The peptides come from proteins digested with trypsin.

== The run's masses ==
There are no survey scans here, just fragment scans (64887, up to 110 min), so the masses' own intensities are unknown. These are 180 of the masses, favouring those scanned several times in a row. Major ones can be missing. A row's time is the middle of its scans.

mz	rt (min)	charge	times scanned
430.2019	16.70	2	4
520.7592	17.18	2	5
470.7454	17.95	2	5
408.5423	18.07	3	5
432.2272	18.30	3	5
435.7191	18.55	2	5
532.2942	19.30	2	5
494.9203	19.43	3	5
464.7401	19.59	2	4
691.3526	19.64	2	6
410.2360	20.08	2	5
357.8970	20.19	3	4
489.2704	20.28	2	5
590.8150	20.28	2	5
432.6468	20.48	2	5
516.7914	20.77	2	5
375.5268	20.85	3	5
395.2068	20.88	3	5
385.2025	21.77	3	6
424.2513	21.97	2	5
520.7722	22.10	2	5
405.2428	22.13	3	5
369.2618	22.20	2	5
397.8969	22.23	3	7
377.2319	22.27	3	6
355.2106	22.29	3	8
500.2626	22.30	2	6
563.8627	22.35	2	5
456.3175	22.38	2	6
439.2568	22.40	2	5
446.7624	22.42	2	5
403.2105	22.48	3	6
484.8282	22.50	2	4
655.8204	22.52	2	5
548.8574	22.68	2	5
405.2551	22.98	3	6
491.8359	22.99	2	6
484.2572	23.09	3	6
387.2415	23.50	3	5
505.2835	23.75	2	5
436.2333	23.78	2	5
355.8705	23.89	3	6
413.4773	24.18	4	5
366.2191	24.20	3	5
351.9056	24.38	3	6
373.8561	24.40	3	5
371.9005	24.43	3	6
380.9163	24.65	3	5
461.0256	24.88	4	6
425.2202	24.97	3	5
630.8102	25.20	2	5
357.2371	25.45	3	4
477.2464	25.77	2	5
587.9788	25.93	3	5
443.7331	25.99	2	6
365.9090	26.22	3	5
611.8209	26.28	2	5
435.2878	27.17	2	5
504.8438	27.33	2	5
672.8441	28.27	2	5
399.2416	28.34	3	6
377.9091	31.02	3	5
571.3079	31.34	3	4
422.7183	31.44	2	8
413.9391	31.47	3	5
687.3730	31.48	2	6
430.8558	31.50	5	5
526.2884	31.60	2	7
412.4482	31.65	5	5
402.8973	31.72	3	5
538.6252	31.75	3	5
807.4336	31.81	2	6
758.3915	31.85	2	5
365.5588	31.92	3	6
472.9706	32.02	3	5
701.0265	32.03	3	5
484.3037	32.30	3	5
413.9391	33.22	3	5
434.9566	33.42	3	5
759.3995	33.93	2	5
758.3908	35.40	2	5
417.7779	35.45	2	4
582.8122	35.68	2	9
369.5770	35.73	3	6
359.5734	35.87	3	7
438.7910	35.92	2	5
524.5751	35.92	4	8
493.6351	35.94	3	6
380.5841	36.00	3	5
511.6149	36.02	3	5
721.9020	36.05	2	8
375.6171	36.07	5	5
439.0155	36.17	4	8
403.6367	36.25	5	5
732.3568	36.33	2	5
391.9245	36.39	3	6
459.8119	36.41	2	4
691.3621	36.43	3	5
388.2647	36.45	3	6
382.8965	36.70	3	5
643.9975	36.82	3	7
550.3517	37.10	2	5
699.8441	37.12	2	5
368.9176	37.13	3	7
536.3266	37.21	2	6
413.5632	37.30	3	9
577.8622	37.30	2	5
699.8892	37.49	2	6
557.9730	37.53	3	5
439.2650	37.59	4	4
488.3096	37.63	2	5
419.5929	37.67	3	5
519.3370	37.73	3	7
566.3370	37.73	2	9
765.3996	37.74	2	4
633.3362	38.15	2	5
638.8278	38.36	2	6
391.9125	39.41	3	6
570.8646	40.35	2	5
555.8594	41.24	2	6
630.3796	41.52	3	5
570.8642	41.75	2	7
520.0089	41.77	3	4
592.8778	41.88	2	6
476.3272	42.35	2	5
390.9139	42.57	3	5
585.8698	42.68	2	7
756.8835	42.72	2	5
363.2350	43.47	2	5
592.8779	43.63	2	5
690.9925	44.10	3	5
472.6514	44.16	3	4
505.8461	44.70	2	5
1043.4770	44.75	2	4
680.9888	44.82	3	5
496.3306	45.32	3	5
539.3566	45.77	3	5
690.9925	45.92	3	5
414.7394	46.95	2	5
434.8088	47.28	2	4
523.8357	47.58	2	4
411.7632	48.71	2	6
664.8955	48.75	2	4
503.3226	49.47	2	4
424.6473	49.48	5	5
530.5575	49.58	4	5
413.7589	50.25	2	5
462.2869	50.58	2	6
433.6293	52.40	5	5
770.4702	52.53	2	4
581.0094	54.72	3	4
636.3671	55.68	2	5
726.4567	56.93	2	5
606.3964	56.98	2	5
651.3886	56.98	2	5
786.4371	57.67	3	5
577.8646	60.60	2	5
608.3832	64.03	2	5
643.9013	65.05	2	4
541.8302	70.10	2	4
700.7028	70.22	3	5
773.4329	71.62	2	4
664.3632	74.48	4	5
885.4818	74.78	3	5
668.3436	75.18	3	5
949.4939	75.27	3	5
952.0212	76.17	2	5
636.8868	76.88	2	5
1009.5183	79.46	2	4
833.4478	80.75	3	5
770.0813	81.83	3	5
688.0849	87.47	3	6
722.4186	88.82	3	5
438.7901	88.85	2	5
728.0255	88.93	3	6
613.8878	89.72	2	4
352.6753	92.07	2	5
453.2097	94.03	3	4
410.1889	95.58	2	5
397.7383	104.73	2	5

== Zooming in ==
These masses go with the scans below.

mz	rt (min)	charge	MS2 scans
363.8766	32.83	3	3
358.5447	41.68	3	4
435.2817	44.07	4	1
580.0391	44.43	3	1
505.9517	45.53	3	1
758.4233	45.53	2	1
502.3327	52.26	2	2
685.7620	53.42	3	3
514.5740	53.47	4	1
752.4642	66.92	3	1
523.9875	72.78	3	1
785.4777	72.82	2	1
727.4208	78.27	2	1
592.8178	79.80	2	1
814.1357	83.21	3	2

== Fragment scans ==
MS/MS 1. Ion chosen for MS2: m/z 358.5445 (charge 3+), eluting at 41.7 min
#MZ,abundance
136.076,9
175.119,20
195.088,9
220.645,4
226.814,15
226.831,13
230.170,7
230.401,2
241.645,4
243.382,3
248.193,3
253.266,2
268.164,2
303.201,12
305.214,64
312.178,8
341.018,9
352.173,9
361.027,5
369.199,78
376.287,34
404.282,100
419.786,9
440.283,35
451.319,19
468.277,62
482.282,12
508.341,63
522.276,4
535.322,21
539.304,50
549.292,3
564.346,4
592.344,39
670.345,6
Assignment: [TMTpro]-VMGIGHR [99%]
Labelled peaks:
ion	m/z
y1	175.12
GH internal	195.09
y4^2	241.65
whole tag	305.21
y2	312.18
y3-NH3	352.17
y3	369.20
a1	376.29
b1	404.28
y4	482.28
y5-NH3	522.28
b2	535.32
y5	539.30
a3	564.35
b3	592.34
y6	670.35

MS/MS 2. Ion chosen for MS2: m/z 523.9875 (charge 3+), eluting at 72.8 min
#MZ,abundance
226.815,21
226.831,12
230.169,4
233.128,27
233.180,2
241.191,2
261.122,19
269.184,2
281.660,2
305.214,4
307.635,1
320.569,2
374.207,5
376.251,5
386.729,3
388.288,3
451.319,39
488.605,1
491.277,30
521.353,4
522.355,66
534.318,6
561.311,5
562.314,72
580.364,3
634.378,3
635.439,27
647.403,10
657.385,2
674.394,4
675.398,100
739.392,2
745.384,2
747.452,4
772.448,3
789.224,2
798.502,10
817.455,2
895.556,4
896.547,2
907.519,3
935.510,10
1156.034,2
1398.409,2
Assignment: [TMTpro]-ADALPYLAK[TMTpro] [99%]
Labelled peaks:
ion	m/z
PY-CO internal	233.13
PY internal	261.12
whole tag	305.21
LPY internal	374.21
b1	376.25
y1	451.32
b2	491.28
y2	522.36
a3	534.32
b3	562.31
y3	635.44
a4	647.40
b4-H2O	657.39
b4	675.40
b5	772.45
y4	798.50
y5	895.56
a6	907.52
b6	935.51

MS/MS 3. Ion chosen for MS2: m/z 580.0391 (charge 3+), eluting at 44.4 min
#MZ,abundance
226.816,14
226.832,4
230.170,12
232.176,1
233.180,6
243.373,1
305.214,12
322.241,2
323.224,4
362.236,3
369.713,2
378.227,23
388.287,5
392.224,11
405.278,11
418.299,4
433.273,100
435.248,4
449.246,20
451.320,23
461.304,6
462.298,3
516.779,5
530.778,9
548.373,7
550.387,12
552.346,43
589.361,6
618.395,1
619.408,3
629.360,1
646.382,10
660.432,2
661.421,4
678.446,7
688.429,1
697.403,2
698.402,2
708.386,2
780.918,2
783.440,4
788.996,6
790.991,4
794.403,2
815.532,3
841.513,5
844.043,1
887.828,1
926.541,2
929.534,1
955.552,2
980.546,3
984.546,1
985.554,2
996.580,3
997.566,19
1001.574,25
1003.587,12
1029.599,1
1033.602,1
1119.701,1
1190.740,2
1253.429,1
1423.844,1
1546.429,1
Assignment: [TMTpro]-GK[TMTpro]EPVAPK[TMTpro] [90%]
Labelled peaks:
ion	m/z
whole tag	305.21
b1	362.24
y1	451.32
b3^2	462.30
y2	548.37
y3	619.41
y5	815.53
b5	1119.70
b6	1190.74

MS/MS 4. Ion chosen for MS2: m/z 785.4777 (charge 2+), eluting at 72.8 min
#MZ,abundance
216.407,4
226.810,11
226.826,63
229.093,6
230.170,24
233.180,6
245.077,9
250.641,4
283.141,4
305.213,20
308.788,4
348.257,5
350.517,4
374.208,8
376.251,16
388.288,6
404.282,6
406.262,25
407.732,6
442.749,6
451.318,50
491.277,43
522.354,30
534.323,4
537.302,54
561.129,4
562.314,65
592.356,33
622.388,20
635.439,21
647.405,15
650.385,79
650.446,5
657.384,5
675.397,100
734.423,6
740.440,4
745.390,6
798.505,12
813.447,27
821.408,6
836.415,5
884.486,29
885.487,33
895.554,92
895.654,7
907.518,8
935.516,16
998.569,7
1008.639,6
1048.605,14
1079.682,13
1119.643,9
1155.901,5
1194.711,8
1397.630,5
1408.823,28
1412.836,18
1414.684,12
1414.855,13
The same neutral mass as scan 2, in a different charge state and at about the same time. The peaks in common include that scan's b3, b4, b6, y1, y2, y3, y4 and y5.
Assignment: [TMTpro]-ADALPYLAK[TMTpro] [99%]
Labelled peaks:
ion	m/z
whole tag	305.21
a1	348.26
LPY internal	374.21
b1	376.25
y1	451.32
b2	491.28
y2	522.35
a3	534.32
b3	562.31
y3	635.44
a4	647.41
b4-H2O	657.38
b4	675.40
y4	798.51
y5	895.55
a6	907.52
b6	935.52
y6	1008.64
b7	1048.61
y7	1079.68
b8	1119.64
y8	1194.71

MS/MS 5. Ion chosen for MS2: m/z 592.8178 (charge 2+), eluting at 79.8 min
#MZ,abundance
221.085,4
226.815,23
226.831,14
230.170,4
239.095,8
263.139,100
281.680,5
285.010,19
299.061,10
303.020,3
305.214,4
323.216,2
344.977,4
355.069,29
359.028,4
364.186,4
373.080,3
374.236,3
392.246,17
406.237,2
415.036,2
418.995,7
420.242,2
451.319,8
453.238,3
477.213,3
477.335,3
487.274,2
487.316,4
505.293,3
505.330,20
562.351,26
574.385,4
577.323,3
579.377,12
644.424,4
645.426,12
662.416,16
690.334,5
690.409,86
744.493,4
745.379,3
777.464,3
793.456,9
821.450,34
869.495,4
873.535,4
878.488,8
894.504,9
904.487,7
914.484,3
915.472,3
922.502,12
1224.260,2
Assignment: [TMTpro]-SLGQMTPF [99%]
Labelled peaks:
ion	m/z
y2	263.14
whole tag	305.21
y3	364.19
b1	392.25
y4-H2O	477.21
a2	477.34
b2-H2O	487.32
b2	505.33
b3	562.35
a4	662.42
b4	690.41
a5	793.46
b5	821.45
a6	894.50
b6-H2O	904.49
b6	922.50

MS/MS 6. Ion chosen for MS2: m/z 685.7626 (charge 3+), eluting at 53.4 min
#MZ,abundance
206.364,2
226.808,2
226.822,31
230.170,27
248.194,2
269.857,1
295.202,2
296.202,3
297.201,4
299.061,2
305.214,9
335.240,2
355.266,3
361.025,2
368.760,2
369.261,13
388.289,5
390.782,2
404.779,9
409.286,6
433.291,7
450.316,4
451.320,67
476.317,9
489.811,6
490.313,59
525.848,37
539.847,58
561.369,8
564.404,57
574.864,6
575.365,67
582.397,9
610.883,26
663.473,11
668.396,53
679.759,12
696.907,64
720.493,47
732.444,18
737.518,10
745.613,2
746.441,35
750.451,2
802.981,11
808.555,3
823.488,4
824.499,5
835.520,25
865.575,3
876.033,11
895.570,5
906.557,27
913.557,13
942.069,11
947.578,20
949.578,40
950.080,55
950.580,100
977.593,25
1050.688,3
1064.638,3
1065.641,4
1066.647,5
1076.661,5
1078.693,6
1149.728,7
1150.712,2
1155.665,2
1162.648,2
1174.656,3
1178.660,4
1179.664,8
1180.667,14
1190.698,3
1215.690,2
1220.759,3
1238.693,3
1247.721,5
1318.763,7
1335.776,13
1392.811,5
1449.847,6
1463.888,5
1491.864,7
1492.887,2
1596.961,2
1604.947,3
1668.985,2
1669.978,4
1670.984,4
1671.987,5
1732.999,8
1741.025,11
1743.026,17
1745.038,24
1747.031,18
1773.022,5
Assignment: [TMTpro]-K[TMTpro]AGNVAADGVIK[TMTpro] [99%]
Labelled peaks:
ion	m/z
whole tag	305.21
b1^2	369.26
b2^2	404.78
b3^2	433.29
y1	451.32
b4^2	490.31
b5^2	539.85
y2	564.40
b6^2	575.37
b7^2	610.88
y3	663.47
b8^2	668.40
prec-H2O^3	679.76
b9^2	696.91
y4	720.49
b1	737.52
b10^2	746.44
b11^2	802.98
b2	808.56
y5	835.52
b3	865.58
y6	906.56
y7	977.59
a5	1050.69
y8	1076.66
b5	1078.69
b6	1149.73
y9	1190.70
b7	1220.76
y10	1247.72
y11	1318.76
b8	1335.78
b9	1392.81
a10	1463.89
b10	1491.86
b11	1604.95

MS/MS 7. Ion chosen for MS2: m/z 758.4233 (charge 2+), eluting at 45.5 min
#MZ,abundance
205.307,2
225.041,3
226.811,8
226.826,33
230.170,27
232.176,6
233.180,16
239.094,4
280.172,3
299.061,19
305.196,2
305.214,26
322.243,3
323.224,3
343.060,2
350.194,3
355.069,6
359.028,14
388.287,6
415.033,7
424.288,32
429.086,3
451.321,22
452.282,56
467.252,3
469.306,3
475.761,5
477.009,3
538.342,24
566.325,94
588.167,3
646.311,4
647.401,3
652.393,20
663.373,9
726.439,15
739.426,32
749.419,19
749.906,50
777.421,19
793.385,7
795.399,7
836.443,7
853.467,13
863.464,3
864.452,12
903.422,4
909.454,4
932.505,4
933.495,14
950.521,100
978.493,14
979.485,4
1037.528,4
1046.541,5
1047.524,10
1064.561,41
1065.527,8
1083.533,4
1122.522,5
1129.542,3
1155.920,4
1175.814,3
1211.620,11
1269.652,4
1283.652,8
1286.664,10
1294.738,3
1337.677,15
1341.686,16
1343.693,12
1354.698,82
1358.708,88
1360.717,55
Assignment: [TMTpro]-FNPNSNSK[TMTpro] [99%]
Labelled peaks:
ion	m/z
whole tag	305.21
a1	424.29
y1	451.32
b1	452.28
y6-NH3^2	467.25
y6^2	475.76
b2	566.33
y3	652.39
b3	663.37
y4	739.43
prec-H2O^2	749.42
prec-NH3^2	749.91
b4	777.42
y5-NH3	836.44
y5	853.47
b5	864.45
y6-H2O	932.51
y6-NH3	933.50
y6	950.52
b6	978.49
a7	1037.53
b7-H2O	1047.52
y7	1064.56
b7	1065.53

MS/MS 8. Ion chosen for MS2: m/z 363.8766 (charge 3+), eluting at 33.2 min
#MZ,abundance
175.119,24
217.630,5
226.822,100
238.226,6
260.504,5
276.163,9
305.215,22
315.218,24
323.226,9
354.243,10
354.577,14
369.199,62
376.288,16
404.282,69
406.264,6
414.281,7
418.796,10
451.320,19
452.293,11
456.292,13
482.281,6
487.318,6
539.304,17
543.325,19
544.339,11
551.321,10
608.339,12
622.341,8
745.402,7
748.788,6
Relative to scan 1, this peptide measures about 16.00 Da heavier. Shared peaks include scan 1's b1, y1, y3, y4 and y5. Shifted by that mass: scan 1's b2 to 551.32, b3 to 608.34.
Assignment: [TMTpro]-VM[Oxidation]GIGHR [99%]
Labelled peaks:
ion	m/z
y1	175.12
whole tag	305.22
y3	369.20
a1	376.29
b1	404.28
y4	482.28
b2-CH4SO	487.32
y5	539.30
b3-CH4SO	544.34
b2	551.32
b3	608.34
y6-CH4SO	622.34

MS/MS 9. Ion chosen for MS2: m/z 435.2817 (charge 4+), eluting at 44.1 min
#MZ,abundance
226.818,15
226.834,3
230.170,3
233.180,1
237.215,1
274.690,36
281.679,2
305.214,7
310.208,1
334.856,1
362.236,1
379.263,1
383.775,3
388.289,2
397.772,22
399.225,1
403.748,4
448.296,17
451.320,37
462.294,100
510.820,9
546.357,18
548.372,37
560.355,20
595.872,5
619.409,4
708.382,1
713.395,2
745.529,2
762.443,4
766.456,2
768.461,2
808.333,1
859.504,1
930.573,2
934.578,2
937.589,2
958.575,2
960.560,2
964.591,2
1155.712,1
Same neutral mass as scan 3, in a different charge state and at about the same time. Recurring here: that scan's b1, b3^2, y1, y2 and y3.
Assignment: [TMTpro]-GK[TMTpro]EPVAPK[TMTpro] [99%]
Labelled peaks:
ion	m/z
y2^2	274.69
whole tag	305.21
y3^2	310.21
b1	362.24
b2^2	397.77
y1	451.32
b3^2	462.29
b4^2	510.82
y2	548.37
b5^2	560.36
b6^2	595.87
y3	619.41

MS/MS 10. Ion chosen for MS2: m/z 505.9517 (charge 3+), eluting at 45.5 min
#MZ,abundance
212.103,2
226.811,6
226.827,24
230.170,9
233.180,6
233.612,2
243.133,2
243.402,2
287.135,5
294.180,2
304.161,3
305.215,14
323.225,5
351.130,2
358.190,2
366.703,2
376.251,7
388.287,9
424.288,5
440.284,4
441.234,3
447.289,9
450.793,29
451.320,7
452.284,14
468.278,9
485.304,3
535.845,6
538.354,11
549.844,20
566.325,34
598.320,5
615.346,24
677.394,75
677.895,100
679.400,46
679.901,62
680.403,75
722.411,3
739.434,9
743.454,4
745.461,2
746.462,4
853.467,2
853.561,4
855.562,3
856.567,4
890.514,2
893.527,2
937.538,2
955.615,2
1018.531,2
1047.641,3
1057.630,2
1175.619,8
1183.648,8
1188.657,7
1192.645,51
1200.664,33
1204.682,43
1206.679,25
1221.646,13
Same neutral mass as scan 7, at another charge and at about the same time. Shared peaks include that scan's b1, b2, y1, y4 and y5.
Assignment: [TMTpro]-FNPNSNSK[TMTpro] [90%]
Labelled peaks:
ion	m/z
whole tag	305.22
a1	424.29
y1	451.32
b1	452.28
y2	538.35
b2	566.33
y4-NH3	722.41
y4	739.43
y5	853.47

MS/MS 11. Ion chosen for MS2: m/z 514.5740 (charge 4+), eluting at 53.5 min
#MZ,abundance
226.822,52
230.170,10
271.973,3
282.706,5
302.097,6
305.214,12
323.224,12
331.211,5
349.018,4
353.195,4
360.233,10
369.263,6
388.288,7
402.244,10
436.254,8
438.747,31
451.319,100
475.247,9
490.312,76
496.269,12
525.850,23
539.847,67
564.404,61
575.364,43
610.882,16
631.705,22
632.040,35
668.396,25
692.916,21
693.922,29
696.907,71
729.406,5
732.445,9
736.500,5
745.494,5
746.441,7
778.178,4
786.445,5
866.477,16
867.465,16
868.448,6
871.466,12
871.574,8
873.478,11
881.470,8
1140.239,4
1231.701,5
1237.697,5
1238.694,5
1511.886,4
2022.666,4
The same neutral mass as scan 6, at another charge and at about the same time. Shared peaks include scan 6's b5^2, b6^2, b7^2, b8^2, b9^2, b10^2, y1 and y2.
Assignment: [TMTpro]-K[TMTpro]AGNVAADGVIK[TMTpro] [99%]
Labelled peaks:
ion	m/z
y2^2	282.71
whole tag	305.21
b1^2	369.26
y1	451.32
b4^2	490.31
b5^2	539.85
y2	564.40
b6^2	575.36
b7^2	610.88
b8^2	668.40
b9^2	696.91
b10^2	746.44

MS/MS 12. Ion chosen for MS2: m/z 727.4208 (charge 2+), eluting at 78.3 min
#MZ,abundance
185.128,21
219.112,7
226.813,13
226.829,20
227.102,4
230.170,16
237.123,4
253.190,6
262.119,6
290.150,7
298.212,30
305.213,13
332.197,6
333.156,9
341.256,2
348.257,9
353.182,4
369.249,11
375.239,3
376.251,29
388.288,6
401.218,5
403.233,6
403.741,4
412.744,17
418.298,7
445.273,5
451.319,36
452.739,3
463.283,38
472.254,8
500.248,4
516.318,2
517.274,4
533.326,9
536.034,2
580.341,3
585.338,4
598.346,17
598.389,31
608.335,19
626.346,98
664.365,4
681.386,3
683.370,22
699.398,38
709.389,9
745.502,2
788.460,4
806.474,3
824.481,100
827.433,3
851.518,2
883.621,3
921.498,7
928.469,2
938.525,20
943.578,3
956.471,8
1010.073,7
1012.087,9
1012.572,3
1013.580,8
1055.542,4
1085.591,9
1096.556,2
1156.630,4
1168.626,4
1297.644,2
Assignment: ALIAFNPEFK[TMTpro] [99%]
Labelled peaks:
ion	m/z
b2	185.13
AF internal	219.11
PE internal	227.10
FN internal	262.12
b3	298.21
whole tag	305.21
IAF internal	332.20
AFN internal	333.16
a4	341.26
b4	369.25
y1	451.32
b5	516.32
y2	598.39
y4-H2O	806.47
y4	824.48
y5-NH3	921.50
y5	938.53
y6	1085.59
y7	1156.63

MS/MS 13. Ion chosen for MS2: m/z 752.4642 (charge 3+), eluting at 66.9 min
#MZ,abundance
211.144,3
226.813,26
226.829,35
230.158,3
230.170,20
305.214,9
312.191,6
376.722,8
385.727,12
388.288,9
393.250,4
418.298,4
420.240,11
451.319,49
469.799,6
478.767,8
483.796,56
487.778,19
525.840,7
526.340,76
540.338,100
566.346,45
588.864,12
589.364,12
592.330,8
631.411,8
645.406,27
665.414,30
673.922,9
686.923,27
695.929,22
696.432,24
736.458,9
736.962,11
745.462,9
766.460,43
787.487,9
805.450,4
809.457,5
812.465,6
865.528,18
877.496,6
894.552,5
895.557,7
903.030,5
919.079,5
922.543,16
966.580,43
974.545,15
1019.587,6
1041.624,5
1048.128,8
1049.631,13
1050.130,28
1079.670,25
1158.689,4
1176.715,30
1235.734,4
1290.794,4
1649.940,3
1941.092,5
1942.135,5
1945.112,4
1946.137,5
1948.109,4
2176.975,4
Assignment: [TMTpro]-DK[TMTpro]NIPLTVTVDK[TMTpro] [99%]
Labelled peaks:
ion	m/z
IP internal	211.14
whole tag	305.21
PLT internal	312.19
b1	420.24
y1	451.32
b3^2	483.80
b4^2	540.34
y2	566.35
b5^2	588.86
b5^2 iso1	589.36
b6^2	645.41
y3	665.41
b7-H2O^2	686.92
b7^2	695.93
b7^2 iso1	696.43
b8-H2O^2	736.46
b8-H2O^2 iso1	736.96
b8^2	745.46
y4	766.46
y5	865.53
b11^2	903.03
b3	966.58
b4	1079.67
b5	1176.72

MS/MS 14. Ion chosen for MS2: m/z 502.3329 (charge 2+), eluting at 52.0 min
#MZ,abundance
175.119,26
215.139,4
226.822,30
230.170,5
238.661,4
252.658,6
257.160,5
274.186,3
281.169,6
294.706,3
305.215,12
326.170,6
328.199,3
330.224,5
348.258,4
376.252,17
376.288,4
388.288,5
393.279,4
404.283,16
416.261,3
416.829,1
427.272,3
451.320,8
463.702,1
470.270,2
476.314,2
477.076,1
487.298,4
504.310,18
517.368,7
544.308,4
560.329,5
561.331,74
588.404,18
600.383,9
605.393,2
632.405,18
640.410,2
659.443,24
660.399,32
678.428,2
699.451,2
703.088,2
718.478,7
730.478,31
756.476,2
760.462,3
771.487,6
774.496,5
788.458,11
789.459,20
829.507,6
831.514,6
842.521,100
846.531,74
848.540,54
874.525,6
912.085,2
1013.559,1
Assignment: [TMTpro]-VIAAAVR [95%]
Labelled peaks:
ion	m/z
y1	175.12
y2-NH3	257.16
y2	274.19
whole tag	305.22
y3-NH3	328.20
a1	376.29
b1	404.28
y4	416.26
y5-NH3	470.27
y5	487.30
b2	517.37
b3	588.40
y6	600.38
b4	659.44
b5	730.48

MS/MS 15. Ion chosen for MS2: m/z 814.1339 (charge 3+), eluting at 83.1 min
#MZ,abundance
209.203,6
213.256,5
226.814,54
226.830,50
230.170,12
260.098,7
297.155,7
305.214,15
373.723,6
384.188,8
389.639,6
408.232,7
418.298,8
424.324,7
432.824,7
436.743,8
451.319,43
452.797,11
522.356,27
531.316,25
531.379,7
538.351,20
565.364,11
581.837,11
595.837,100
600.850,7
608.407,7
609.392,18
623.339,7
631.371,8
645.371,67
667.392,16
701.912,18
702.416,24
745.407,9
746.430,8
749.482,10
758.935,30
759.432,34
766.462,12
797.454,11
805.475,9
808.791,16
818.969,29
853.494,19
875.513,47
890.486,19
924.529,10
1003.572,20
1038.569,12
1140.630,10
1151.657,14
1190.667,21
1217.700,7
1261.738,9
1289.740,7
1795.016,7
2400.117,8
Assignment: [TMTpro]-RGVTTIEEVLNASVK[TMTpro]DT [99%]
Labelled peaks:
ion	m/z
whole tag	305.21
b7^2	531.32
b8^2	595.84
b9^2	645.37
y3	667.39
b10^2	701.91
b10^2 iso1	702.42
b11^2	758.94
b11^2 iso1	759.43
y4	766.46
y5	853.49
y6	924.53
y7	1038.57
y8	1151.66
b8	1190.67
a9	1261.74
b9	1289.74

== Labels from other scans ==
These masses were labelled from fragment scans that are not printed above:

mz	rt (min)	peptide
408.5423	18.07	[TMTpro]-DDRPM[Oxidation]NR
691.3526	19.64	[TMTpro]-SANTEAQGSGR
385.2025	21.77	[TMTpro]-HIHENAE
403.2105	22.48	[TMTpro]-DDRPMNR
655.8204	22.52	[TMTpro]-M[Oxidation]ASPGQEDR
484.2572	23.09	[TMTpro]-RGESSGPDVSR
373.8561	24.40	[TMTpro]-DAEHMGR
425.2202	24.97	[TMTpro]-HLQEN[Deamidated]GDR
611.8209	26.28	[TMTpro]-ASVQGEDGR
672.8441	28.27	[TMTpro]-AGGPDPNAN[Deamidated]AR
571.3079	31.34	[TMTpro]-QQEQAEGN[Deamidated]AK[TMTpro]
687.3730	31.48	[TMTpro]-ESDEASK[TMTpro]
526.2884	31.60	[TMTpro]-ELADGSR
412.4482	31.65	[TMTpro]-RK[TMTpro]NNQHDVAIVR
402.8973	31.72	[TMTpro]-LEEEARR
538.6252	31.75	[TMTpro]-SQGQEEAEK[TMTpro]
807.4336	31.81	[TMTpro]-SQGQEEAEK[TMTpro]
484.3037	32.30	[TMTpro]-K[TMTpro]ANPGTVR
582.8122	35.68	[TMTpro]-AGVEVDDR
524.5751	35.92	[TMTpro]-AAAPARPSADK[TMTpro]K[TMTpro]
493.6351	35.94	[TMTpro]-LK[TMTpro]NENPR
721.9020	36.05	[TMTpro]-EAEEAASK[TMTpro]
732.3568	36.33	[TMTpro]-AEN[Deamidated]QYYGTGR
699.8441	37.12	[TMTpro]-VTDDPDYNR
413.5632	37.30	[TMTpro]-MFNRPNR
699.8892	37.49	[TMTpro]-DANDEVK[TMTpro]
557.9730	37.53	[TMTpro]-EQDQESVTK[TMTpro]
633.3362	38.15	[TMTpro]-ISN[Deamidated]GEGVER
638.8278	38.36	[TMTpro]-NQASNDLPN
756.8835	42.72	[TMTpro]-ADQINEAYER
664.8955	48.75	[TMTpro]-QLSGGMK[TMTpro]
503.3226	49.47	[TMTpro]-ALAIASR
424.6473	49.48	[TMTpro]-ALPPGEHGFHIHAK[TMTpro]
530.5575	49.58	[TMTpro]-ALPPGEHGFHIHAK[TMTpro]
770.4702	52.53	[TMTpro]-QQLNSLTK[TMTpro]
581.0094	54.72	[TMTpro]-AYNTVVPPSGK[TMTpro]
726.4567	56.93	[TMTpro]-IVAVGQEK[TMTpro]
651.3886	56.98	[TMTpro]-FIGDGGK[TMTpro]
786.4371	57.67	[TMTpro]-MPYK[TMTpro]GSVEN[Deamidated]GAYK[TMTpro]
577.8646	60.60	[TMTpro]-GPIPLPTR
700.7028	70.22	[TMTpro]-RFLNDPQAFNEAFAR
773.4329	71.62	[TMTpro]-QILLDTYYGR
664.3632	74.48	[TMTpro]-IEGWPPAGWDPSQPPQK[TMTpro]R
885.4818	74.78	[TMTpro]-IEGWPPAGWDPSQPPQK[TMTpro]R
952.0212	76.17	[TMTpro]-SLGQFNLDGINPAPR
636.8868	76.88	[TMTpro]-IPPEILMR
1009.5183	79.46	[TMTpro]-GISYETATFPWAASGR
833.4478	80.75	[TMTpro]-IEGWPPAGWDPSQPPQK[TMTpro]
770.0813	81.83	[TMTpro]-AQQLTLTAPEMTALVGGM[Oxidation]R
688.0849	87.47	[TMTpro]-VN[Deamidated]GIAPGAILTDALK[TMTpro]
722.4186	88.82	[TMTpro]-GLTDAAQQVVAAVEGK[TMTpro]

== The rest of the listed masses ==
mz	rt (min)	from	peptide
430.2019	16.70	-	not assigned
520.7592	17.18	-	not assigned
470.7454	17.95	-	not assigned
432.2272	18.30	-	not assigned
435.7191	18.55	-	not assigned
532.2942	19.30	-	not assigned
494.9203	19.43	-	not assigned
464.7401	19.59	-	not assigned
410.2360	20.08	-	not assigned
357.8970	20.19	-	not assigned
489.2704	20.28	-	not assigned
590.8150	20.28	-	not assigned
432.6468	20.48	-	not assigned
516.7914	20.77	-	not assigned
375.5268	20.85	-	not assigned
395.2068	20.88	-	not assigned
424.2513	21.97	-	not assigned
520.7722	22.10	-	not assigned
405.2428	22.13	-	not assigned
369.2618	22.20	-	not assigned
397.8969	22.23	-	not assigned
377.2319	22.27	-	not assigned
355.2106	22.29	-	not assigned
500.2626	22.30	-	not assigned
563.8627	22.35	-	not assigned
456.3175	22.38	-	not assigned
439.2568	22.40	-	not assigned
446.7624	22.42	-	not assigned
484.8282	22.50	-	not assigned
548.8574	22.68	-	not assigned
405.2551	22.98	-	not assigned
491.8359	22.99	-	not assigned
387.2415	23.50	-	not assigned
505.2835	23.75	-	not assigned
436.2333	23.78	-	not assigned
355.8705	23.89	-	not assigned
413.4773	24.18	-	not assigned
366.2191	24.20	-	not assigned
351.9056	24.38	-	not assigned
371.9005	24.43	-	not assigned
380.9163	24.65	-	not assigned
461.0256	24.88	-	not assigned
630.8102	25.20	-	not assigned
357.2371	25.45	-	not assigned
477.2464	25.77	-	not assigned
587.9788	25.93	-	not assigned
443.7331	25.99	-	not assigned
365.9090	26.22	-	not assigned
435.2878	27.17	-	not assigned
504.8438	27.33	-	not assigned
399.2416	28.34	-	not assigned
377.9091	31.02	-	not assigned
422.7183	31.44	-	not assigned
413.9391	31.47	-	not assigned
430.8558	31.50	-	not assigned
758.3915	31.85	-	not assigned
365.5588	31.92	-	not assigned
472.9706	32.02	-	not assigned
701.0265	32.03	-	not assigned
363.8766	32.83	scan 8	[TMTpro]-VM[Oxidation]GIGHR
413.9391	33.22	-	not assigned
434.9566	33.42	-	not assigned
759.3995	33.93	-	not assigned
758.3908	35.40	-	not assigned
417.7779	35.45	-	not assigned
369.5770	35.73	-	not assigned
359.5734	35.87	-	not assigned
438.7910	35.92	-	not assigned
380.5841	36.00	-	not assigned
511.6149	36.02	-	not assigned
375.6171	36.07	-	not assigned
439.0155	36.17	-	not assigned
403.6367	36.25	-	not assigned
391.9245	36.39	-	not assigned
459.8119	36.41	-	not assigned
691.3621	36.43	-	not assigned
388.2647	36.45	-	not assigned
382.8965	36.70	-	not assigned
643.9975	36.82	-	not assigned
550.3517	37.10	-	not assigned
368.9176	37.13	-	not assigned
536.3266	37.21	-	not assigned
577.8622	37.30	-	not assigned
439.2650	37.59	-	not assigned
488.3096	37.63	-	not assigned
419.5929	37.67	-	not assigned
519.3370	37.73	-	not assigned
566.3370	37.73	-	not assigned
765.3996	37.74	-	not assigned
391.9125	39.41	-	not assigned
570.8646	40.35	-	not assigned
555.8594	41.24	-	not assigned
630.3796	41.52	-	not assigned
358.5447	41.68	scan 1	[TMTpro]-VMGIGHR
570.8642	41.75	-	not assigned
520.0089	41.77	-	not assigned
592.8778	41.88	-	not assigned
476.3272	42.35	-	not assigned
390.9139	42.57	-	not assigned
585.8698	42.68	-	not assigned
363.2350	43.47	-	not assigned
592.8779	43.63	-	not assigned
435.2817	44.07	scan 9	[TMTpro]-GK[TMTpro]EPVAPK[TMTpro]
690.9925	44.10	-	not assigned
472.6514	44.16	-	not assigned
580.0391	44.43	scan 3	[TMTpro]-GK[TMTpro]EPVAPK[TMTpro]
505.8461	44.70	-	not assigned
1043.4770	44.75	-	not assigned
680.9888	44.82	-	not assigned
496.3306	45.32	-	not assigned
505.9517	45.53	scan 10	[TMTpro]-FNPNSNSK[TMTpro]
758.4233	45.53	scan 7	[TMTpro]-FNPNSNSK[TMTpro]
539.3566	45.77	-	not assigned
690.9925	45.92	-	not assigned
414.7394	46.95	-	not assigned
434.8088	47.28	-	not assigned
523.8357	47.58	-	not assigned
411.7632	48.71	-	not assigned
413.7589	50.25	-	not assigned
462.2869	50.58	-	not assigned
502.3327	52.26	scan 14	[TMTpro]-VIAAAVR
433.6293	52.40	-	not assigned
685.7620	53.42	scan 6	[TMTpro]-K[TMTpro]AGNVAADGVIK[TMTpro]
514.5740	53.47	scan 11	[TMTpro]-K[TMTpro]AGNVAADGVIK[TMTpro]
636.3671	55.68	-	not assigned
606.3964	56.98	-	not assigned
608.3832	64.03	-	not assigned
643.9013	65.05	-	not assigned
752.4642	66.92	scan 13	[TMTpro]-DK[TMTpro]NIPLTVTVDK[TMTpro]
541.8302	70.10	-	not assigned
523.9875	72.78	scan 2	[TMTpro]-ADALPYLAK[TMTpro]
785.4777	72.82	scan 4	[TMTpro]-ADALPYLAK[TMTpro]
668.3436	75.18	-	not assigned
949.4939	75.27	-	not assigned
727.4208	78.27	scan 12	ALIAFNPEFK[TMTpro]
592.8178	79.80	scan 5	[TMTpro]-SLGQMTPF
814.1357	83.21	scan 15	[TMTpro]-RGVTTIEEVLNASVK[TMTpro]DT
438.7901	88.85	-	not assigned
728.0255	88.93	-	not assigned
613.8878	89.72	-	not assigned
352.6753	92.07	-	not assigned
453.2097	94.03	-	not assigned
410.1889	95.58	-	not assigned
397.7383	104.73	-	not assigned